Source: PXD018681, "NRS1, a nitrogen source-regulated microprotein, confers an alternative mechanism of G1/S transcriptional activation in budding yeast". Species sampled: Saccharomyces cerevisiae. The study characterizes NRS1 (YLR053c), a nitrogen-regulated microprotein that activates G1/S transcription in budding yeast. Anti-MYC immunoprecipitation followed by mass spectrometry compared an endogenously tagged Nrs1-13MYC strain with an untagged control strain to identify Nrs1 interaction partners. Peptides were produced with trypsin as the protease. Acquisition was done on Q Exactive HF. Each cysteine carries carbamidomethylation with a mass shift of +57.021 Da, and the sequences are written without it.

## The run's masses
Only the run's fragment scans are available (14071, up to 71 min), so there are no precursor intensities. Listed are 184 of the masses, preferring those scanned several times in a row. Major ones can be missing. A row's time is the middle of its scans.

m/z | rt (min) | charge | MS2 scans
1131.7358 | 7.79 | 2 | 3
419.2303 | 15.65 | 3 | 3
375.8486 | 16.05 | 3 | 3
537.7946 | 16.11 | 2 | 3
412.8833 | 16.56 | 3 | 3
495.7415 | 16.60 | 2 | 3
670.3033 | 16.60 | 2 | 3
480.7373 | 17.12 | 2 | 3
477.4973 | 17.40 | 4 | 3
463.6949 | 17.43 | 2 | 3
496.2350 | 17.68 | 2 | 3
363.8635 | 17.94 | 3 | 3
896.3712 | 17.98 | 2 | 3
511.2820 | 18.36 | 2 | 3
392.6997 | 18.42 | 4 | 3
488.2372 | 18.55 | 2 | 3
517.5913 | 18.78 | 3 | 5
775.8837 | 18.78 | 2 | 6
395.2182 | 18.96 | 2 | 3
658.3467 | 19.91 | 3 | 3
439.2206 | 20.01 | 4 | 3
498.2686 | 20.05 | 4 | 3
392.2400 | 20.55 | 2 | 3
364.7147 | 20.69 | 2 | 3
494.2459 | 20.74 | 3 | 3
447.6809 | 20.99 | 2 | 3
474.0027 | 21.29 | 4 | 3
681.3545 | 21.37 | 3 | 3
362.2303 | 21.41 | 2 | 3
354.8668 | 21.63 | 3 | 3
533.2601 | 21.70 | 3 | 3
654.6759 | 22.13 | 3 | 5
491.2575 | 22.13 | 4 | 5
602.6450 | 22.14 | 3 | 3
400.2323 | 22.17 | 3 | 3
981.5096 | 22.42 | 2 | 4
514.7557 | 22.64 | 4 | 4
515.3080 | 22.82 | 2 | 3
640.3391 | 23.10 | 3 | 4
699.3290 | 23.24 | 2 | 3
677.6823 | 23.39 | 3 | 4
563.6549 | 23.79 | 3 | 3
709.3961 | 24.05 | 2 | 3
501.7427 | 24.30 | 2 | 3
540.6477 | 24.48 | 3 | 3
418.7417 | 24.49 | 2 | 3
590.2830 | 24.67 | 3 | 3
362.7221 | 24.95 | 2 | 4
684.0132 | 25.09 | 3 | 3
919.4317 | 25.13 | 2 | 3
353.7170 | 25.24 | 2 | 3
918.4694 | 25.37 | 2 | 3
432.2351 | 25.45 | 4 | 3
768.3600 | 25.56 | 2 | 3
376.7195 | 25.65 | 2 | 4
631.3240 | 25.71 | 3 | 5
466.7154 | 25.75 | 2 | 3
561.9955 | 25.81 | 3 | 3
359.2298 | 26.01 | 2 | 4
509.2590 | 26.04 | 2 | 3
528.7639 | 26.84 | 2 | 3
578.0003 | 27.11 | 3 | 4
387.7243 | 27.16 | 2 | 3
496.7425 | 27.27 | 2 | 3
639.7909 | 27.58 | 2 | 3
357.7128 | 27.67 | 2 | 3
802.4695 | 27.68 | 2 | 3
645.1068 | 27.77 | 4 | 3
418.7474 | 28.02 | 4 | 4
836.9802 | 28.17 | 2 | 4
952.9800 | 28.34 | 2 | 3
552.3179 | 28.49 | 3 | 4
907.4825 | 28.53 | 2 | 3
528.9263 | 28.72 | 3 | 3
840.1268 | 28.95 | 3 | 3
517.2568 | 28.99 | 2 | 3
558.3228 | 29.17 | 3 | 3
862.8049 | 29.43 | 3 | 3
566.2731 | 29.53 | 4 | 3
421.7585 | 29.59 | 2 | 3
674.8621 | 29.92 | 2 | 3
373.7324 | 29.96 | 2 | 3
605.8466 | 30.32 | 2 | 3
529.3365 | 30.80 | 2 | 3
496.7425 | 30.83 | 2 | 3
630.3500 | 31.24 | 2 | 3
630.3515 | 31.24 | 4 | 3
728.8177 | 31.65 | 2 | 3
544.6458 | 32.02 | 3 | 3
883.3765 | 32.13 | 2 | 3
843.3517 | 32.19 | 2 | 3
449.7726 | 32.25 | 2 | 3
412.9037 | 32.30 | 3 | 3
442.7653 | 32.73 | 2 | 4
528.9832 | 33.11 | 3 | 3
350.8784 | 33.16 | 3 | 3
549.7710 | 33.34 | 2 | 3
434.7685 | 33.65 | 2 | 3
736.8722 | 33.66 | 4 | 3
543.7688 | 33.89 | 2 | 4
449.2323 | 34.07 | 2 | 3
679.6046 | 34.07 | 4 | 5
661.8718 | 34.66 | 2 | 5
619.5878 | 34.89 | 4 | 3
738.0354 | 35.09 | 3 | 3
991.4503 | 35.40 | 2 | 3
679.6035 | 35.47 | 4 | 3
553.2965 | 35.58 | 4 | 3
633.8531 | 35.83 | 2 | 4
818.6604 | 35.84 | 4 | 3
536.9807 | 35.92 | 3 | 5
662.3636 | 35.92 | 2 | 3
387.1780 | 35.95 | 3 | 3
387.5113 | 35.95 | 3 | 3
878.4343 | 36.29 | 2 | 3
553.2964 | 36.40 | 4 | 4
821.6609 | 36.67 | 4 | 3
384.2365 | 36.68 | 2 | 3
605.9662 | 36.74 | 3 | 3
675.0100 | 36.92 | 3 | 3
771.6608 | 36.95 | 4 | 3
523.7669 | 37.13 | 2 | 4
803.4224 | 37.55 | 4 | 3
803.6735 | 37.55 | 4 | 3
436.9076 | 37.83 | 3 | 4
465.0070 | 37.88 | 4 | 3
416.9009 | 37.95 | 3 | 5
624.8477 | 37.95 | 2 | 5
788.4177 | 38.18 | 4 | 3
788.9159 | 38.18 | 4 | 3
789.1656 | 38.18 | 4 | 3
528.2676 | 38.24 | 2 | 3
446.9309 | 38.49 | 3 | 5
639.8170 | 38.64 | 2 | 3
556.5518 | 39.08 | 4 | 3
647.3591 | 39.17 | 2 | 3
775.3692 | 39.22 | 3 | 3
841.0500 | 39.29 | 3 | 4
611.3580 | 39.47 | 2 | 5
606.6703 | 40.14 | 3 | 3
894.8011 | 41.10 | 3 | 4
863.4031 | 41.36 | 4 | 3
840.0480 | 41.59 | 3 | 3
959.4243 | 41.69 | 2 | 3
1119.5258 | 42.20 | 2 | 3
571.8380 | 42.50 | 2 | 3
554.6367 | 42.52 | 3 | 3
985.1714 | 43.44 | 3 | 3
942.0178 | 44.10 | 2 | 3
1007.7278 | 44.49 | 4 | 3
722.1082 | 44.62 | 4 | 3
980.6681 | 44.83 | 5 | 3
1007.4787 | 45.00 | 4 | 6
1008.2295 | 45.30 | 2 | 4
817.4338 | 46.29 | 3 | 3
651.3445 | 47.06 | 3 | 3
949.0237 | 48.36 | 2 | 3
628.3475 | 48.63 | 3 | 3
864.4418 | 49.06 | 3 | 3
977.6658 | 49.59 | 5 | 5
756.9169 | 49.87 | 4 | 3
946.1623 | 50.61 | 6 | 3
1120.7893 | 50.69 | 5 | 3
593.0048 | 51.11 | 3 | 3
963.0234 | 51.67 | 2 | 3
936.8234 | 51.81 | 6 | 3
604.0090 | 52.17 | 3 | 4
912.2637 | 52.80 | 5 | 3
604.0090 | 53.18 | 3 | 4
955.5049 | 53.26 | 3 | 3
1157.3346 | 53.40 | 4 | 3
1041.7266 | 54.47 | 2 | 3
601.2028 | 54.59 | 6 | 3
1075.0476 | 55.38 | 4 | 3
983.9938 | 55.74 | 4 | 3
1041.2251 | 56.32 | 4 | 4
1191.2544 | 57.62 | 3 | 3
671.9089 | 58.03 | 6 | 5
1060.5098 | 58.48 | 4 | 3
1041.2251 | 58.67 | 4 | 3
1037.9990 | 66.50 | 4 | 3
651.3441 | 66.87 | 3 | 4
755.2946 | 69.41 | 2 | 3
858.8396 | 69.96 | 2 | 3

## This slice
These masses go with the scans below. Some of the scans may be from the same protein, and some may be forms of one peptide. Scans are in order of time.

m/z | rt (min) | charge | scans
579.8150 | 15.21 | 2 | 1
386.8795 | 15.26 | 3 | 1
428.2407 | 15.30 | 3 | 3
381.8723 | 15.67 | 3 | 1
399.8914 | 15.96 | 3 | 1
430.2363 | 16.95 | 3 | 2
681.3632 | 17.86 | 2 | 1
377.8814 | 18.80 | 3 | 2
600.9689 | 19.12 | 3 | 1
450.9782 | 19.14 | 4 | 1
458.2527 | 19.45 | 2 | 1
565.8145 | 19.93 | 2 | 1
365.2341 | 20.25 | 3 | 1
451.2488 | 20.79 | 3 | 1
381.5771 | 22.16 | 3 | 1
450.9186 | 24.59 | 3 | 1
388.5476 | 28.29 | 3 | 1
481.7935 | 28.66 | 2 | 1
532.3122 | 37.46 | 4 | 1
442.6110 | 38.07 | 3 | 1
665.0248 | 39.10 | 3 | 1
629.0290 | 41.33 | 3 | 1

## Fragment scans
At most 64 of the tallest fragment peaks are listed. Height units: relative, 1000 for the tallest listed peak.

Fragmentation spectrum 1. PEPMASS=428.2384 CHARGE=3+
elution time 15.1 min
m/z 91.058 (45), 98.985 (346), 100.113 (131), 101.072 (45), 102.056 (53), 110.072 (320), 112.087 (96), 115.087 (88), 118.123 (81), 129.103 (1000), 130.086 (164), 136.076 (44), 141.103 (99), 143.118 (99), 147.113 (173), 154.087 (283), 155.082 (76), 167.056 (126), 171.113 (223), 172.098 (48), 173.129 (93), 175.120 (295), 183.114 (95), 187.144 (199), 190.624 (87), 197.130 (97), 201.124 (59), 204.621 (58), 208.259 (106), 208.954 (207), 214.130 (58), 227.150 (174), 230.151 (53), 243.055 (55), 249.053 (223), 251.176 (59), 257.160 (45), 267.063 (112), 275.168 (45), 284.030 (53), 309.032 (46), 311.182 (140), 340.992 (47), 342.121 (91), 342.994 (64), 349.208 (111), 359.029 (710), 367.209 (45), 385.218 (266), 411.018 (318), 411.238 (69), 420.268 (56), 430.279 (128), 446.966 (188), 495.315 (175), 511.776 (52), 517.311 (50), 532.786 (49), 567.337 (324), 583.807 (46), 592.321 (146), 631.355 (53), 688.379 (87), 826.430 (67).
Annotated peaks: 175.120 (y1 +R), 430.279 (y4 +GVV), 517.311 (y5 +S), 631.355 (y6 +N), 688.379 (y7 +G), 592.321 (y11++), 201.124 (b2 +VT), 257.160 (y2-NH3), 532.786 (y10-H2O++), 583.807 (y11-NH3++), 183.114 (b2-H2O), 173.129 (a2), 110.072 (H immonium), 112.087 (R-NH3 immonium)
Top candidate: VTRTHGNSGVVR, 0.99
Protein: Large ribosomal subunit protein eL33A (RPL33A, P05744) (or a close relative)

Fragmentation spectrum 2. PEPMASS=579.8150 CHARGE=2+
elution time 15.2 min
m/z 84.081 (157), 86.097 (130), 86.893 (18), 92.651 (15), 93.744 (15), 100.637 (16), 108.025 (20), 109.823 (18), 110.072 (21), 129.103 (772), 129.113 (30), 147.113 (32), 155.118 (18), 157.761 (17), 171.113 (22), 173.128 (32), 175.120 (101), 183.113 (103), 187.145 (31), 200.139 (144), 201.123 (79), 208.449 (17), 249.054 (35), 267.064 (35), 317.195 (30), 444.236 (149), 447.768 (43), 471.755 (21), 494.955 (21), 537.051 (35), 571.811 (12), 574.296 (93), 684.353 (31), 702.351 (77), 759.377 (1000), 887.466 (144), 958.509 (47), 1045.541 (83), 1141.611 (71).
Annotated peaks: 175.120 (y1 +R), 317.195 (y3 +AA), 574.296 (y5 +QE), 702.351 (y6 +Q), 759.377 (y7 +G), 887.466 (y8 +K), 444.236 (y8++), 958.509 (y9 +A), 1045.541 (y10 +S), 201.123 (b2 +LS), 684.353 (y6-H2O), 183.113 (b2-H2O), 173.128 (a2), 200.139 (AK internal), 84.081 (K-NH3 immonium), 86.097 (L/I immonium), 129.113 (R immonium)
Top candidate: LSAKGQQEAAR, 0.99
Protein: Phosphoglycerate mutase 1 (GPM1, P00950)

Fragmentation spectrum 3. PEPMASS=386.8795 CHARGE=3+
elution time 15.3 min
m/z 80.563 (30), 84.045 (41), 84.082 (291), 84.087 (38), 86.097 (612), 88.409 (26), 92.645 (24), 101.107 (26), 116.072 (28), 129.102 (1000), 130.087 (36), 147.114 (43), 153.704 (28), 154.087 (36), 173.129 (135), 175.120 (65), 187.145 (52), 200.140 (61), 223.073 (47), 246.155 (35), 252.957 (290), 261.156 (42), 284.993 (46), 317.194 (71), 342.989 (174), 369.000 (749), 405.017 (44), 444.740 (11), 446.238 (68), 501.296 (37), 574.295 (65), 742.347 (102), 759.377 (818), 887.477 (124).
The same neutral mass as scan 2, at another charge and at about the same time. The peaks in common include scan 2's y1, y3, y5, y7 and y8.
Annotated peaks: 175.120 (y1 +R), 246.155 (y2 +A), 317.194 (y3 +A), 446.238 (y4 +E), 574.295 (y5 +Q), 759.377 (y7 +GQ), 887.477 (y8 +K), 742.347 (y7-NH3), 173.129 (a2), 84.045 (E-H2O immonium), 84.082 (K-NH3 immonium), 86.097 (L/I immonium), 101.107 (K immonium)
Top candidate: LSAKGQQEAAR, 0.99
Protein: Phosphoglycerate mutase 1 (GPM1, P00950)

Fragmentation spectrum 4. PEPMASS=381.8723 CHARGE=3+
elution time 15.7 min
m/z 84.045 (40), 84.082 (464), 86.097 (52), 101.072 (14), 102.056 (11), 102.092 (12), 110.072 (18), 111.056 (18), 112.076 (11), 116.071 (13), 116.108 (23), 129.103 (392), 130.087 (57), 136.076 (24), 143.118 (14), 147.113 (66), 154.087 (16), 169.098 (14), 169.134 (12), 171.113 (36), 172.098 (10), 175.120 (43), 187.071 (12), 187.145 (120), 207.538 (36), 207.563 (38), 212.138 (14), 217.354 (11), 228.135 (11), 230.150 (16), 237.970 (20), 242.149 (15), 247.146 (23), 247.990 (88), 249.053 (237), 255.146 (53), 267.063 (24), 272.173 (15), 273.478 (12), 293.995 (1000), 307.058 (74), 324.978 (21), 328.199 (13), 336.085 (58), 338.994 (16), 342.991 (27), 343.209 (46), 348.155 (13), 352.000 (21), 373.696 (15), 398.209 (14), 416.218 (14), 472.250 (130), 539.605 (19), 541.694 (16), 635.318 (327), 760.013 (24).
Annotated peaks: 175.120 (y1 +R), 272.173 (y2 +P), 343.209 (y3 +A), 472.250 (y4 +E), 635.318 (y5 +Y), 373.696 (y6-NH3++), 84.045 (E-H2O immonium), 84.082 (K-NH3 immonium), 102.056 (E immonium), 110.072 (H immonium), 136.076 (Y immonium)
Top candidate: SHRKYEAPR, 0.75
Protein: Large ribosomal subunit protein uL3 (RPL3, P14126), if the peptide is right

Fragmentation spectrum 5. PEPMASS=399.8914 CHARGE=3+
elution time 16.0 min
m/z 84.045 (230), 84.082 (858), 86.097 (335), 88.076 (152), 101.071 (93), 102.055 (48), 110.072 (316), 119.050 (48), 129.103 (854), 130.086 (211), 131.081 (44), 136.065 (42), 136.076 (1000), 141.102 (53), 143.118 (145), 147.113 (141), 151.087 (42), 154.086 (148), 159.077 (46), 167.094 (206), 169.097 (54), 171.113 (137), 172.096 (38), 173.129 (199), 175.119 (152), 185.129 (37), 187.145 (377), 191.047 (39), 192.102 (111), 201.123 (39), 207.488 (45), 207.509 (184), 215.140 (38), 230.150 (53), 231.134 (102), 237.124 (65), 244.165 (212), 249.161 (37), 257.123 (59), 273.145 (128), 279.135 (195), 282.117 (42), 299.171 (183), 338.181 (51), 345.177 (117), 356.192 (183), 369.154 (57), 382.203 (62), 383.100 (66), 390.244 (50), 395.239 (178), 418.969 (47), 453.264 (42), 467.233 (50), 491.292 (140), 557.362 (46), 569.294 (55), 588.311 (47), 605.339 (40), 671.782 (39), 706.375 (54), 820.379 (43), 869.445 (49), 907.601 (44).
Annotated peaks: 147.113 (y1 +K), 390.244 (y3 +SR), 491.292 (y4 +T), 605.339 (y5 +N), 706.375 (y6 +T), 869.445 (y7 +Y), 129.103 (y1-H2O), 130.086 (y1-NH3), 588.311 (y5-NH3), 345.177 (y6-NH3++), 84.082 (K-NH3 immonium), 86.097 (L/I immonium), 136.076 (Y immonium)
Top candidate: KSLYTNTSRK, 0.99
Protein: Large ribosomal subunit protein uL3 (RPL3, P14126)

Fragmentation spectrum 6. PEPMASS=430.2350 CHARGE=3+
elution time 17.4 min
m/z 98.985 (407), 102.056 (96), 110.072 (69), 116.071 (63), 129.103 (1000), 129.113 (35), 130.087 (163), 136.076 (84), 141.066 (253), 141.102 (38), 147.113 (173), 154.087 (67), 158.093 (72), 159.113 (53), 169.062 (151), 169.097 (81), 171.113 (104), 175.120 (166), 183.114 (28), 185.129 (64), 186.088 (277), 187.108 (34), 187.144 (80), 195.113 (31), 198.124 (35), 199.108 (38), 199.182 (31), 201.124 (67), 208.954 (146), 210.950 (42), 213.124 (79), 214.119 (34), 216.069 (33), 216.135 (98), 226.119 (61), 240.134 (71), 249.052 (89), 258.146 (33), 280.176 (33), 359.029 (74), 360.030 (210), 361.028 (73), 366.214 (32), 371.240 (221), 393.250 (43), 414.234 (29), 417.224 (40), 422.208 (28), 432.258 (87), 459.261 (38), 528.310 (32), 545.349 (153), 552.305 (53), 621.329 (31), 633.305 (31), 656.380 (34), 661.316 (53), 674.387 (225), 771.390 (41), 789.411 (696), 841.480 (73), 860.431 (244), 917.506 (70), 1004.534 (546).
Annotated peaks: 147.113 (y1 +K), 432.258 (y3 +RE), 545.349 (y4 +L), 674.387 (y5 +E), 789.411 (y6 +D), 917.506 (y7 +K), 459.261 (y7++), 1004.534 (y8 +S), 552.305 (y9++ +V), 186.088 (b2 +AN), 129.103 (y1-H2O), 130.087 (y1-NH3), 258.146 (y2-H2O), 528.310 (y4-NH3), 656.380 (y5-H2O), 771.390 (y6-H2O), 169.062 (b2-NH3), 158.093 (a2), 102.056 (E immonium), 129.113 (R immonium)
Top candidate: ANVSKDELREK, 0.99
Protein: Small ribosomal subunit protein eS24A (RPS24A, P0CX31)

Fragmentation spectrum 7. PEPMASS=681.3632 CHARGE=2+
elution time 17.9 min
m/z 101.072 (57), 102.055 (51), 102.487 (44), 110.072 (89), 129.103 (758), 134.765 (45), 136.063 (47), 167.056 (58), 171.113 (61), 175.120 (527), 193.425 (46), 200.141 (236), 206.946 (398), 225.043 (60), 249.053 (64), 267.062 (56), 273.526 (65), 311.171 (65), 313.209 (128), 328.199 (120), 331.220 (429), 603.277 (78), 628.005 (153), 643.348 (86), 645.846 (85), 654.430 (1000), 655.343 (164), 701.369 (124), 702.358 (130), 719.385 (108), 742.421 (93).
Annotated peaks: 175.120 (y1 +R), 331.220 (y2 +R), 719.385 (y6), 645.846 (y11++), 200.141 (b2 +AK), 328.199 (b3 +Q), 643.348 (b6 +SLD), 742.421 (b7 +V), 603.277 (y5-NH3), 701.369 (y6-H2O), 702.358 (y6-NH3), 311.171 (b3-NH3), 101.072 (Q immonium)
Top candidate: AKQSLDVSSDRR, 0.99
Protein: Large ribosomal subunit protein uL24A (RPL26A, P05743) (or a close relative)

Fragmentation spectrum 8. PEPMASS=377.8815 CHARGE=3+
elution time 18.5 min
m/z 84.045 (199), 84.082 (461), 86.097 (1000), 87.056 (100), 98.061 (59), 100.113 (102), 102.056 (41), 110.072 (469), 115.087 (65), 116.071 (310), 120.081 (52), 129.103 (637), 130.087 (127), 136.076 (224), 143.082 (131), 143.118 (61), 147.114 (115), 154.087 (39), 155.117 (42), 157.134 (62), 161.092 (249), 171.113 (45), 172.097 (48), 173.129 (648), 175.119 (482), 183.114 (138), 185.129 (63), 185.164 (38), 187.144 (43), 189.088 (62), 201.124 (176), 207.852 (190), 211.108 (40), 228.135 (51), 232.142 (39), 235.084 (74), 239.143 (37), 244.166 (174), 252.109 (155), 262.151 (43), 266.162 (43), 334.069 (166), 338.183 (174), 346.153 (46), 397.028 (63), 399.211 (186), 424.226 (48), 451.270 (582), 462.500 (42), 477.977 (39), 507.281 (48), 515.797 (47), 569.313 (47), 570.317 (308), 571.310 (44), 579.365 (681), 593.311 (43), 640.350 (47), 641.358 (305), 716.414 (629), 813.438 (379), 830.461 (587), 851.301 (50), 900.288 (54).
Annotated peaks: 175.119 (y1 +R), 338.183 (y2 +Y), 451.270 (y3 +I), 579.365 (y4 +K), 716.414 (y5 +H), 830.461 (y6 +N), 515.797 (y8++ +SI), 189.088 (b2 +TS), 813.438 (y6-NH3), 507.281 (y8-NH3++), 161.092 (a2), 173.129 (SI-CO internal), 183.114 (SI-H2O internal), 201.124 (SI internal), 228.135 (IN internal), 252.109 (NH internal), 266.162 (HK internal), 84.082 (K-NH3 immonium), 86.097 (L/I immonium), 87.056 (N immonium), 110.072 (H immonium), 136.076 (Y immonium)
Top candidate: TSINHKIYR, 0.99
Protein: Large ribosomal subunit protein uL3 (RPL3, P14126)

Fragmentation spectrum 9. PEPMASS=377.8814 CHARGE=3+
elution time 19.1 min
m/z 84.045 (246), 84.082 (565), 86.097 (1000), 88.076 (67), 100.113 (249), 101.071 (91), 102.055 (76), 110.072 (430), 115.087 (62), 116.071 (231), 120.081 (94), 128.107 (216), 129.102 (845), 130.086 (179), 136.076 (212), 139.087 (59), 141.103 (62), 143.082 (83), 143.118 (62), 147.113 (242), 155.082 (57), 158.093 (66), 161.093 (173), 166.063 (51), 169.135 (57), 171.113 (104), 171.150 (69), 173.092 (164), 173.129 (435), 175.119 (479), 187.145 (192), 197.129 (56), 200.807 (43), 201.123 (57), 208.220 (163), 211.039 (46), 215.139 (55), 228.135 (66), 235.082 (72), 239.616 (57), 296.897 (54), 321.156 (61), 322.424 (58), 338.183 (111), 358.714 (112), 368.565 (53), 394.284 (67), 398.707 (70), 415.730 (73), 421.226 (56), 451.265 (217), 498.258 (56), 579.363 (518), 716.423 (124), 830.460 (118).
Same precursor as scan 8. The peaks in common include that scan's y1, y2, y3, y4, y5 and y6.
Annotated peaks: 175.119 (y1 +R), 338.183 (y2 +Y), 451.265 (y3 +I), 579.363 (y4 +K), 716.423 (y5 +H), 358.714 (y5++), 830.460 (y6 +N), 415.730 (y6++), 158.093 (y1-NH3), 321.156 (y2-NH3), 161.093 (a2), 84.082 (K-NH3 immonium), 86.097 (L/I immonium), 110.072 (H immonium), 136.076 (Y immonium)
Top candidate: TSINHKIYR, 0.99
Protein: Large ribosomal subunit protein uL3 (RPL3, P14126)

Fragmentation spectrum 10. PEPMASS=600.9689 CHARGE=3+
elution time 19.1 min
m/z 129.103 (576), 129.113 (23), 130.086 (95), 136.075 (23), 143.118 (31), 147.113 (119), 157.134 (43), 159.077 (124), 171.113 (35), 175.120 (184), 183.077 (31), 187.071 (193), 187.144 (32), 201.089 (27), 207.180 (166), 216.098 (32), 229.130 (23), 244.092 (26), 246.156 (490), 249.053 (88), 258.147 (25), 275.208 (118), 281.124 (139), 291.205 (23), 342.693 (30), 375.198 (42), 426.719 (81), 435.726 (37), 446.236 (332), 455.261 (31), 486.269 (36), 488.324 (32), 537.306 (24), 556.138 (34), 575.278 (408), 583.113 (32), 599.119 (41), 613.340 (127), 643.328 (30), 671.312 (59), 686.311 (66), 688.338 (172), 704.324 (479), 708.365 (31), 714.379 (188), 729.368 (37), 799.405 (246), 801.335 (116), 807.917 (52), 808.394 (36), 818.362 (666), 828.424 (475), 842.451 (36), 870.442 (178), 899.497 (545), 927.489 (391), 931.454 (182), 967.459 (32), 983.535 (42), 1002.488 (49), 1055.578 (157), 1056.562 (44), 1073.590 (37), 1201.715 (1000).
Annotated peaks: 175.120 (y1 +R), 246.156 (y2 +A), 375.198 (y3 +E), 446.236 (y4 +A), 575.278 (y5 +E), 704.324 (y6 +E), 818.362 (y7 +N), 931.454 (y8 +L), 1002.488 (y9 +A), 708.365 (y12++ +REK), 807.917 (y14++ +AQ), 187.071 (b2 +AD), 671.312 (b6), 799.405 (b7 +K), 870.442 (b8 +A), 435.726 (b8++), 983.535 (b9 +L), 229.130 (y2-NH3), 686.311 (y6-H2O), 801.335 (y7-NH3), 426.719 (b8-H2O++), 159.077 (a2), 842.451 (a8), 183.077 (EA-H2O internal), 201.089 (EA internal), 216.098 (NE-CO internal), 244.092 (NE internal), 258.147 (EK internal), 129.113 (R immonium)
Top candidate: ADAQREKALNEEAEAR, 0.99
Protein: Large ribosomal subunit protein eL19A (RPL19A, P0CX82)

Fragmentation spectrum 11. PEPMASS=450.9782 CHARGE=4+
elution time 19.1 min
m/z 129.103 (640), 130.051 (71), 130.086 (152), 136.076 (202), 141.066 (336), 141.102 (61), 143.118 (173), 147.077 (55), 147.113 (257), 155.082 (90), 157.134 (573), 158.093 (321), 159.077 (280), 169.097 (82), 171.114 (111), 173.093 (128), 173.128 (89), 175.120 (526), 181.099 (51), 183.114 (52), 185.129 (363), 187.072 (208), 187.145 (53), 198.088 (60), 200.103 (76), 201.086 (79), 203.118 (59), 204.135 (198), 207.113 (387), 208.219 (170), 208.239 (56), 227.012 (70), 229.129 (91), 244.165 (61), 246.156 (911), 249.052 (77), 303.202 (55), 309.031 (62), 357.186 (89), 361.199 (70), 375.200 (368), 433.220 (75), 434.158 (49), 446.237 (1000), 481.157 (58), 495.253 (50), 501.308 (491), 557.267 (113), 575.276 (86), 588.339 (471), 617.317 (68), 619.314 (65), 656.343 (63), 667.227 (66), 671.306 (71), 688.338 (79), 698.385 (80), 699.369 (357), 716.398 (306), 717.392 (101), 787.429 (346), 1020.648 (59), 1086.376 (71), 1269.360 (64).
The same neutral mass as scan 10, at another charge and at about the same time. The peaks in common include that scan's b2, b6, y1, y2, y3, y4 and y5.
Annotated peaks: 175.120 (y1 +R), 246.156 (y2 +A), 375.200 (y3 +E), 446.237 (y4 +A), 575.276 (y5 +E), 433.220 (y15++++), 187.072 (b2 +AD), 671.306 (b6), 158.093 (y1-NH3), 229.129 (y2-NH3), 357.186 (y3-H2O), 557.267 (y5-H2O), 159.077 (a2)
Top candidate: ADAQREKALNEEAEAR, 0.90
Protein: Large ribosomal subunit protein eL19A (RPL19A, P0CX82)
Probable second peptide in the scan: LAQSPTVGK, charge 2, m/z 450.76; its peaks: 147.113 (y1), 185.129 (b2), 204.135 (y2), 303.202 (y3), 588.339 (y6), 716.398 (y7), 787.429 (y8)

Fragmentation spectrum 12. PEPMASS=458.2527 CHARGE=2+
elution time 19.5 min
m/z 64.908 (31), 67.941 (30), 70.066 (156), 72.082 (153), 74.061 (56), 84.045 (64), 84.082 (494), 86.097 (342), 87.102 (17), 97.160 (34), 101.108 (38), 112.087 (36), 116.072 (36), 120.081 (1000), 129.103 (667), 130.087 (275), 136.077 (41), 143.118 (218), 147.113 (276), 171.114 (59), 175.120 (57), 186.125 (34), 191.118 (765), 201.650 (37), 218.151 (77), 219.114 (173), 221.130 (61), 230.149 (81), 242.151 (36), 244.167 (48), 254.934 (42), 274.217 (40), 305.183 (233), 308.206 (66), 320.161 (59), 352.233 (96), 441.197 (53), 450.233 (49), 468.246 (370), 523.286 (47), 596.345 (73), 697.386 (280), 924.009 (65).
Annotated peaks: 147.113 (y1 +K), 218.151 (y2 +A), 305.183 (y3 +S), 468.246 (y4 +Y), 596.345 (y5 +K), 697.386 (y6 +T), 219.114 (b2 +AF), 320.161 (b3 +T), 129.103 (y1-H2O), 130.087 (y1-NH3), 450.233 (y4-H2O), 191.118 (a2), 230.149 (TK internal), 74.061 (T immonium), 84.082 (K-NH3 immonium), 101.108 (K immonium), 120.081 (F immonium), 136.077 (Y immonium)
Top candidate: AFTKYSAK, 0.99
Protein: Large ribosomal subunit protein uL3 (RPL3, P14126)

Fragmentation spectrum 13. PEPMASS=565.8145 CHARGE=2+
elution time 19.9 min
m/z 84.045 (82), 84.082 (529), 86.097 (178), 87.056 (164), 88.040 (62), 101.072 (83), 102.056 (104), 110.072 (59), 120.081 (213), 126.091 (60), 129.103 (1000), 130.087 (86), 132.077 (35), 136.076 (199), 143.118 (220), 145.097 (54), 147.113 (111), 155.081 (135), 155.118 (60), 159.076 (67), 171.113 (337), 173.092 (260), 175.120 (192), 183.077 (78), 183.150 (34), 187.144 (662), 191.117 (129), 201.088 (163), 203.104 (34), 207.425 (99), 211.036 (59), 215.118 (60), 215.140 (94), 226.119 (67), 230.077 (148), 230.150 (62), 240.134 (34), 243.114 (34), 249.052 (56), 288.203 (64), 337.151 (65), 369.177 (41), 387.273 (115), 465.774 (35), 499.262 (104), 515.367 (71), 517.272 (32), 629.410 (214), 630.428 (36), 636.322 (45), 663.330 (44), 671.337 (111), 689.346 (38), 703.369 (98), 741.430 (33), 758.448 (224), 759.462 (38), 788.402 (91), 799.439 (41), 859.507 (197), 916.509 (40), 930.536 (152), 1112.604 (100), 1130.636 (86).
Annotated peaks: 175.120 (y1 +R), 288.203 (y2 +L), 387.273 (y3 +V), 515.367 (y4 +K), 629.410 (y5 +N), 758.448 (y6 +E), 859.507 (y7 +T), 930.536 (y8 +A), 465.774 (y8++), 201.088 (b2 +EA), 741.430 (y6-NH3), 183.077 (b2-H2O), 102.056 (a1), 173.092 (a2), 84.045 (E-H2O immonium), 84.082 (K-NH3 immonium), 86.097 (L/I immonium), 87.056 (N immonium)
Top candidate: EAATENKVLR, 0.99
Protein: Homoserine dehydrogenase (HOM6, P31116)

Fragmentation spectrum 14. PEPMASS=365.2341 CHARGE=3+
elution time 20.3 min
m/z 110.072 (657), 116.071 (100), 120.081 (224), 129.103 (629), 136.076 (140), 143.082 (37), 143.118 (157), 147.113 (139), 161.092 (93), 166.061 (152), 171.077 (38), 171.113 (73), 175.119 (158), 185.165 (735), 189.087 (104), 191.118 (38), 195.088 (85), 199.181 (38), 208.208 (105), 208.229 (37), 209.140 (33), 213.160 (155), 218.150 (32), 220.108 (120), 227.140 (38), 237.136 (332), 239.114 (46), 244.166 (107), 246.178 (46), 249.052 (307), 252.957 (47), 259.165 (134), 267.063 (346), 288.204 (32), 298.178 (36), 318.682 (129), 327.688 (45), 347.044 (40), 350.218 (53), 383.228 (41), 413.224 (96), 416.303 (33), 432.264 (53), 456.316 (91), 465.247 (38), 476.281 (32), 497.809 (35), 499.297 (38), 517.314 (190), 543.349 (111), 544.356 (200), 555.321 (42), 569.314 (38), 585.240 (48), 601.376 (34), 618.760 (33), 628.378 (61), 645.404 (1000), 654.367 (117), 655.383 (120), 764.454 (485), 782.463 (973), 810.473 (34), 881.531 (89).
Annotated peaks: 147.113 (y1 +K), 416.303 (y3 +IR), 544.356 (y4 +Q), 645.404 (y5 +T), 782.463 (y6 +H), 881.531 (y7 +V), 497.809 (y8++ +L), 213.160 (b2 +VL), 129.103 (y1-H2O), 628.378 (y5-NH3), 764.454 (y6-H2O), 432.264 (y7-H2O++), 185.165 (a2), 209.140 (VH-CO internal), 237.136 (VH internal), 239.114 (HT internal), 350.218 (LVH internal), 499.297 (TQIR internal), 110.072 (H immonium)
Top candidate: VLVHTQIRK, 0.99
Protein: Large ribosomal subunit protein uL3 (RPL3, P14126)

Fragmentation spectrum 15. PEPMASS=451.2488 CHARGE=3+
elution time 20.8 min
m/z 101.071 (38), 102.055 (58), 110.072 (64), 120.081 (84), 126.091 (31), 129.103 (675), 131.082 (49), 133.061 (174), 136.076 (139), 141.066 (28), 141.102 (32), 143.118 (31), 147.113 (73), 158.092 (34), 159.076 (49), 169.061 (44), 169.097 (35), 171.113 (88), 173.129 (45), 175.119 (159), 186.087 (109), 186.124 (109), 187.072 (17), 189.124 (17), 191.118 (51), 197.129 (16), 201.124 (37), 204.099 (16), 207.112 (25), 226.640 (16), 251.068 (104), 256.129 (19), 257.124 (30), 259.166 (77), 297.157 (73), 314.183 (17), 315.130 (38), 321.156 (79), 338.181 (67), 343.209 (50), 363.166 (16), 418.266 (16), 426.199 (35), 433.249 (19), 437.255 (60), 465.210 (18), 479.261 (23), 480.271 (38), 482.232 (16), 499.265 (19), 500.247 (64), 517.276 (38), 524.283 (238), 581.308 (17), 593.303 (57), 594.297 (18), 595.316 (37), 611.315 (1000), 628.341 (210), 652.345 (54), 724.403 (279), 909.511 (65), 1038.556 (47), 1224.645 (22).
Annotated peaks: 175.119 (y1 +R), 338.181 (y2 +Y), 437.255 (y3 +V), 524.283 (y4 +S), 611.315 (y5 +S), 724.403 (y6 +I), 909.511 (y8 +GK), 1038.556 (y9 +E), 186.124 (b2 +KG), 314.183 (b3 +Q), 500.247 (b5 +EG), 628.341 (b6 +K), 158.092 (y1-NH3), 321.156 (y2-NH3), 593.303 (y5-H2O), 169.097 (b2-NH3), 297.157 (b3-NH3), 426.199 (b4-NH3), 482.232 (b5-H2O), 499.265 (b10-NH3++), 159.076 (EG-CO internal), 169.061 (EG-H2O internal), 173.129 (IS-CO internal), 186.087 (GQ internal), 187.072 (EG internal), 201.124 (IS internal), 315.130 (GQE internal), 101.071 (Q immonium), 102.055 (E immonium), 136.076 (Y immonium)
Top candidate: KGQEGKISSVYR, 0.99
Protein: Large ribosomal subunit protein uL24A (RPL26A, P05743) (or a close relative)

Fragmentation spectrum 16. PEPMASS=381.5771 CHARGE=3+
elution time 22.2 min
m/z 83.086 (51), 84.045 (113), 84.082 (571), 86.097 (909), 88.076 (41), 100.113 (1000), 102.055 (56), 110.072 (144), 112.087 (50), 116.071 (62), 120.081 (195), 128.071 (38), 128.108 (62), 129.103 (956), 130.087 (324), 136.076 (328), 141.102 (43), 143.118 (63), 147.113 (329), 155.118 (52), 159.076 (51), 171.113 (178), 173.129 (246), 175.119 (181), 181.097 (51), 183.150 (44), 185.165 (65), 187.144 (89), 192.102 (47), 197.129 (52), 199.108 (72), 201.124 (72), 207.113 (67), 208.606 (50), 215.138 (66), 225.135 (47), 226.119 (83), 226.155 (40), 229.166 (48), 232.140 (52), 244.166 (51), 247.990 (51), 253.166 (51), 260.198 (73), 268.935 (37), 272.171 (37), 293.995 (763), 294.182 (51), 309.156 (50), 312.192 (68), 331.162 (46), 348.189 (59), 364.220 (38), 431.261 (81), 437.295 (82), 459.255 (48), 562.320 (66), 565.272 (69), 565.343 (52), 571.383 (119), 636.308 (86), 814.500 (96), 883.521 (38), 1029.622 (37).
Annotated peaks: 147.113 (y1 +K), 260.198 (y2 +I), 187.144 (y3++ +I), 571.383 (y5 +PT), 814.500 (y7 +DK), 272.171 (y7+++), 201.124 (b2 +LS), 883.521 (b8), 129.103 (y1-H2O), 130.087 (y1-NH3), 312.192 (b3-NH3), 173.129 (a2), 331.162 (SKD internal), 459.255 (SKDK internal), 84.082 (K-NH3 immonium), 86.097 (L/I immonium)
Top candidate: LSKDKPTIIK, 0.50 / LSKDKPTLIK, 0.50
These differ only by I and L, which have the same mass.
Protein: Transketolase 1 (TKL1, P23254) (or a close relative)

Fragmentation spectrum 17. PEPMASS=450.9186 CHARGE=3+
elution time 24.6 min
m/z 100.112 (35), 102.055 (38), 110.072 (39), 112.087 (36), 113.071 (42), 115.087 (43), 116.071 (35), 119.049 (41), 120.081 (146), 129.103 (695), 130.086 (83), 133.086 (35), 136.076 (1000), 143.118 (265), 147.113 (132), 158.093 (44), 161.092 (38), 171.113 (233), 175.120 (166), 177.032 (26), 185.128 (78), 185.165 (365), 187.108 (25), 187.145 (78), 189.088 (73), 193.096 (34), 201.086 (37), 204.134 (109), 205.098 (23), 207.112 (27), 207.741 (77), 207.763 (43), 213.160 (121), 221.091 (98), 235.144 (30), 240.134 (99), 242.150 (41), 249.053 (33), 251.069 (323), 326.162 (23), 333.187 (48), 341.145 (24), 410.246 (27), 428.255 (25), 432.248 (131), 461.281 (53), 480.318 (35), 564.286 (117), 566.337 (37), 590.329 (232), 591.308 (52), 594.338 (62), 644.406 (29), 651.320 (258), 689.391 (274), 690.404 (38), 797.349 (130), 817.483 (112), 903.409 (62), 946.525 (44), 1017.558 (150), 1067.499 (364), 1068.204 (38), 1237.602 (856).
Annotated peaks: 175.120 (y1 +R), 333.187 (y3 +AS), 461.281 (y4 +K), 590.329 (y5 +E), 689.391 (y6 +V), 817.483 (y7 +K), 946.525 (y8 +E), 1017.558 (y9 +A), 594.338 (y11++ +GL), 221.091 (b2 +YG), 158.093 (y1-NH3), 193.096 (a2), 242.150 (GLA internal), 102.055 (E immonium), 112.087 (R-NH3 immonium), 136.076 (Y immonium)
Top candidate: YGLAEKVEKASR, 0.99
Protein: Small ribosomal subunit protein eS24A (RPS24A, P0CX31)

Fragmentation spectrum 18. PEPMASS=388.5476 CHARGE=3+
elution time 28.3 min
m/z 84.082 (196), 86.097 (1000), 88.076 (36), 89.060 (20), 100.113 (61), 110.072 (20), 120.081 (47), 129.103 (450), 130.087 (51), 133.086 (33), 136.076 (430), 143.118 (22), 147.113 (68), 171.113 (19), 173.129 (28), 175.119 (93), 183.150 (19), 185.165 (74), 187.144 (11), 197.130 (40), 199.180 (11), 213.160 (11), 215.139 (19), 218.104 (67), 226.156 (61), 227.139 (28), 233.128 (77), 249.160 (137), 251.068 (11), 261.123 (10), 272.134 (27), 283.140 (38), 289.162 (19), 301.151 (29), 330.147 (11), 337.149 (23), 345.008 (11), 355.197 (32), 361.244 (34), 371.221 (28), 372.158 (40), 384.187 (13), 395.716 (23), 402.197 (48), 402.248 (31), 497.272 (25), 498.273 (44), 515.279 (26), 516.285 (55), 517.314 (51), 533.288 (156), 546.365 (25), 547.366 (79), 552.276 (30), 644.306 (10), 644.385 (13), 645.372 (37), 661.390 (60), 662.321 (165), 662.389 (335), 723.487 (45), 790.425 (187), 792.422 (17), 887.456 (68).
Annotated peaks: 175.119 (y1 +R), 289.162 (y2 +N), 402.248 (y3 +L), 533.288 (y4 +M), 790.425 (y6 +KE), 395.716 (y6++), 272.134 (y2-NH3), 515.279 (y4-H2O), 249.160 (a2), 226.156 (PK internal), 233.128 (YP-CO internal), 261.123 (YP internal), 355.197 (PKE internal), 84.082 (K-NH3 immonium), 86.097 (L/I immonium), 136.076 (Y immonium)
Top candidate: IYPKEMLNR, 0.99
Protein: V-type proton ATPase subunit B (VMA2, P16140)

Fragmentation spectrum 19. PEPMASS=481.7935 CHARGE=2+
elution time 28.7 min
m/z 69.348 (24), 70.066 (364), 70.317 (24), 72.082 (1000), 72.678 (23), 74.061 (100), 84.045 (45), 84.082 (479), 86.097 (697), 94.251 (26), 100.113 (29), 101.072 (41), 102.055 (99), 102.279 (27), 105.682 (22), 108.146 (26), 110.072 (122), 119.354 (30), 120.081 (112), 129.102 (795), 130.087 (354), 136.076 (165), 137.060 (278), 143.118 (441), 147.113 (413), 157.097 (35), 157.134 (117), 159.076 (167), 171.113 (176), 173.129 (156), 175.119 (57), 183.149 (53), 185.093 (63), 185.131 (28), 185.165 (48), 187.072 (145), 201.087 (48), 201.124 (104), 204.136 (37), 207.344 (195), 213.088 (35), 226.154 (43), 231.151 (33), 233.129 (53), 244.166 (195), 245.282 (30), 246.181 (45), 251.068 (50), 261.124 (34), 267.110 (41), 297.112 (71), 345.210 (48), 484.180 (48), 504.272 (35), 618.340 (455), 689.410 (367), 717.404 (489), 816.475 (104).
Annotated peaks: 147.113 (y1 +K), 246.181 (y2 +V), 201.124 (b2 +TV), 618.340 (b5 +RFN), 717.404 (b6 +V), 816.475 (b7 +V), 129.102 (y1-H2O), 130.087 (y1-NH3), 74.061 (a1), 173.129 (a2), 689.410 (a6), 72.082 (V immonium), 84.082 (K-NH3 immonium), 120.081 (F immonium)
Top candidate: TVRFNVVK, 0.55
Protein: Small ribosomal subunit protein uS17A (RPS11A, P0CX47), if the peptide is right

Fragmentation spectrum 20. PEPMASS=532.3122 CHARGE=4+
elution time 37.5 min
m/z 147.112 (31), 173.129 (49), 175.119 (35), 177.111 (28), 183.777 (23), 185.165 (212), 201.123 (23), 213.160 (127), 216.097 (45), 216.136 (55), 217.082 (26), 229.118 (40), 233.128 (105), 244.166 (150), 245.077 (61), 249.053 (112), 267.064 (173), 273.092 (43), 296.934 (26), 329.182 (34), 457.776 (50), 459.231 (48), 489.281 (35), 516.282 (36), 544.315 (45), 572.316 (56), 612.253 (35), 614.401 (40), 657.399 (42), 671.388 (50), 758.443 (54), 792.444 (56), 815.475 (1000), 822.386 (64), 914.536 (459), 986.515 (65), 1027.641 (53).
Annotated peaks: 147.112 (y1 +K), 244.166 (y2 +P), 614.401 (y5 +TRI), 758.443 (y7 +GS), 815.475 (y8 +G), 914.536 (y9 +V), 457.776 (y9++), 1027.641 (y10 +L), 201.123 (b2 +IS), 544.315 (b5 +KSQ), 657.399 (b6 +I), 173.129 (a2), 185.165 (VL-CO internal), 213.160 (VL internal), 216.097 (SQ internal), 216.136 (SK internal), 217.082 (DE-CO internal), 229.118 (ID internal), 245.077 (DE internal), 329.182 (SQI internal)
Top candidate: ISKSQIDEVVLVGGSTRIPK, 0.99
Protein: Ribosome-associated molecular chaperone SSB2 (SSB2, P40150) (or a close relative)

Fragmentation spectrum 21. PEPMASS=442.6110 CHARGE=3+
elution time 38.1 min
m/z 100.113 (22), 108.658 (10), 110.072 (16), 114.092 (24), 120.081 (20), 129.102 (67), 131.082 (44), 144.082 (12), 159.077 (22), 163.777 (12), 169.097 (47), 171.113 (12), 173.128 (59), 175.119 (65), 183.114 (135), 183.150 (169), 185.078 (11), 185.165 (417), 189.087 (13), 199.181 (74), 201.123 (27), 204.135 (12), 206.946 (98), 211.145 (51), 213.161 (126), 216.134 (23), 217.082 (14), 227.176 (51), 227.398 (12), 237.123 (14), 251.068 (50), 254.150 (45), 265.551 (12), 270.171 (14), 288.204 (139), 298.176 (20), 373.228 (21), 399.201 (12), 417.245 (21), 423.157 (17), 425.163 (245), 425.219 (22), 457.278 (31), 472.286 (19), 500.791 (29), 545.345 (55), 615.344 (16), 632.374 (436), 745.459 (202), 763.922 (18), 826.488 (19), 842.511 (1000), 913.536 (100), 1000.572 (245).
Annotated peaks: 175.119 (y1 +R), 288.204 (y2 +L), 417.245 (y3 +E), 545.345 (y4 +K), 632.374 (y5 +S), 745.459 (y6 +L), 373.228 (y6++), 842.511 (y7 +P), 913.536 (y8 +A), 457.278 (y8++), 1000.572 (y9 +S), 500.791 (y9++), 213.161 (b2 +VL), 615.344 (y5-NH3), 185.165 (a2), 131.082 (SA-CO internal), 159.077 (SA internal), 169.097 (AP internal), 173.128 (LS-CO internal), 183.114 (LS-H2O internal), 183.150 (PL-CO internal), 199.181 (LL-CO internal), 201.123 (LS internal), 211.145 (PL internal), 216.134 (SK internal), 227.176 (LL internal), 298.176 (PLS internal)
Top candidate: VLLSAPLSKELR, 0.99
Protein: Large ribosomal subunit protein uL24A (RPL26A, P05743) (or a close relative)

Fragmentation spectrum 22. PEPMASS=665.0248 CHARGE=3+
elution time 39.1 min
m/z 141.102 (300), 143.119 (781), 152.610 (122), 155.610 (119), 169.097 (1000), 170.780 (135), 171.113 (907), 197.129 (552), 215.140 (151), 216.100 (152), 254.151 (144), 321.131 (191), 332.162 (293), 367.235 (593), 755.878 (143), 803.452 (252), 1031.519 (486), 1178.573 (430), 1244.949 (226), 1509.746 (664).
Annotated peaks: 1031.519 (y9), 1178.573 (y10 +F), 1509.746 (y13 +PAY), 171.113 (b2 +AV), 367.235 (b4-H2O), 143.119 (a2), 141.102 (PA-CO internal), 169.097 (PA internal), 197.129 (VP internal), 215.140 (IT internal), 332.162 (PAY internal)
Top candidate: AVITVPAYFNDAQRQATK, 0.60
Protein: Ribosome-associated molecular chaperone SSB2 (SSB2, P40150) (or a close relative), if the peptide is right

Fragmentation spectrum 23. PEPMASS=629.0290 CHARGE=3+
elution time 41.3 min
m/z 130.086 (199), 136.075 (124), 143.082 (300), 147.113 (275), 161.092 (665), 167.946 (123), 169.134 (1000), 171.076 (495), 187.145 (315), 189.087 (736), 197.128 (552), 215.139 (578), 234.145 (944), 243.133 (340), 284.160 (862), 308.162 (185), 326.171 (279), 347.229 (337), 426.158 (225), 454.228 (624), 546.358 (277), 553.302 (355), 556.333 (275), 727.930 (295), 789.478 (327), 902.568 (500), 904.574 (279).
Annotated peaks: 147.113 (y1 +K), 234.145 (y2 +S), 347.229 (y3 +I), 546.358 (y5 +AK), 789.478 (y7 +KD), 902.568 (y8 +L), 727.930 (y13++), 189.087 (b2 +ST), 130.086 (y1-NH3), 171.076 (b2-H2O), 284.160 (b3-H2O), 161.092 (a2), 169.134 (PV-CO internal), 187.145 (TL-CO internal), 197.128 (PV internal), 215.139 (TL internal), 243.133 (LE internal), 308.162 (EPV-H2O internal), 326.171 (EPV internal), 454.228 (PVEQ internal)
Top candidate: STLEPVEQVLKDAKISK, 0.99
Protein: Ribosome-associated molecular chaperone SSB2 (SSB2, P40150) (or a close relative)

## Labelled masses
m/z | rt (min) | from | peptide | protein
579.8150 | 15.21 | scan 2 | LSAKGQQEAAR | GPM1
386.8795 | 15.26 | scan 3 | LSAKGQQEAAR | GPM1
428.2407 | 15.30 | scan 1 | VTRTHGNSGVVR | RPL33A (or a close relative)
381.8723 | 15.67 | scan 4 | SHRKYEAPR (uncertain) | RPL3, if the peptide is right
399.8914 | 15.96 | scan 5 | KSLYTNTSRK | RPL3
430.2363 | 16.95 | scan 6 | ANVSKDELREK | RPS24A
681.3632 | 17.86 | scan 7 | AKQSLDVSSDRR | RPL26A (or a close relative)
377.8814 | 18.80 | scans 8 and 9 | TSINHKIYR | RPL3
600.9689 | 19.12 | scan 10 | ADAQREKALNEEAEAR | RPL19A
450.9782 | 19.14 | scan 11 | ADAQREKALNEEAEAR | RPL19A
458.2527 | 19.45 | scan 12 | AFTKYSAK | RPL3
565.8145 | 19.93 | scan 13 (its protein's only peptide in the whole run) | EAATENKVLR | HOM6 (rests on one peptide)
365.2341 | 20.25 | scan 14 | VLVHTQIRK | RPL3
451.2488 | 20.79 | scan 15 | KGQEGKISSVYR | RPL26A (or a close relative)
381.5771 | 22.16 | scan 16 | LSKDKPTIIK (I or L uncertain) | TKL1 (or a close relative)
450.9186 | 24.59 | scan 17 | YGLAEKVEKASR | RPS24A
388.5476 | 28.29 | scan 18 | IYPKEMLNR | VMA2
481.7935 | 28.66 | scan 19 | TVRFNVVK (uncertain) | RPS11A, if the peptide is right
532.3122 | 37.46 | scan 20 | ISKSQIDEVVLVGGSTRIPK | SSB2 (or a close relative)
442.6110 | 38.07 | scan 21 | VLLSAPLSKELR | RPL26A (or a close relative)
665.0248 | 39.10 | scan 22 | AVITVPAYFNDAQRQATK (uncertain) | SSB2 (or a close relative), if the peptide is right
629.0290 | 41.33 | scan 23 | STLEPVEQVLKDAKISK | SSB2 (or a close relative)

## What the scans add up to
- Scans 5, 8, 9, 12 and 14: 4 peptides of Large ribosomal subunit protein uL3 (RPL3, P14126). These scans cover residues 129-136, 160-168, 276-284 and 340-349 of its 387 residues. Scan 4 may belong here too.
- Scans 6 and 17: 2 peptides of Small ribosomal subunit protein eS24A (RPS24A, P0CX31). These scans cover residues 33-43 and 94-105 of its 135 residues.
- Scans 7, 15 and 21: 3 peptides of Large ribosomal subunit protein uL24A (RPL26A, P05743). These scans cover residues 2-13, 29-40 and 64-75 of its 127 residues. Each could also come from a close relative.
- Scans 20 and 23: 2 peptides of Ribosome-associated molecular chaperone SSB2 (SSB2, P40150). These scans cover residues 315-348 of its 613 residues. Each could also come from a close relative. Scan 22 may belong here too.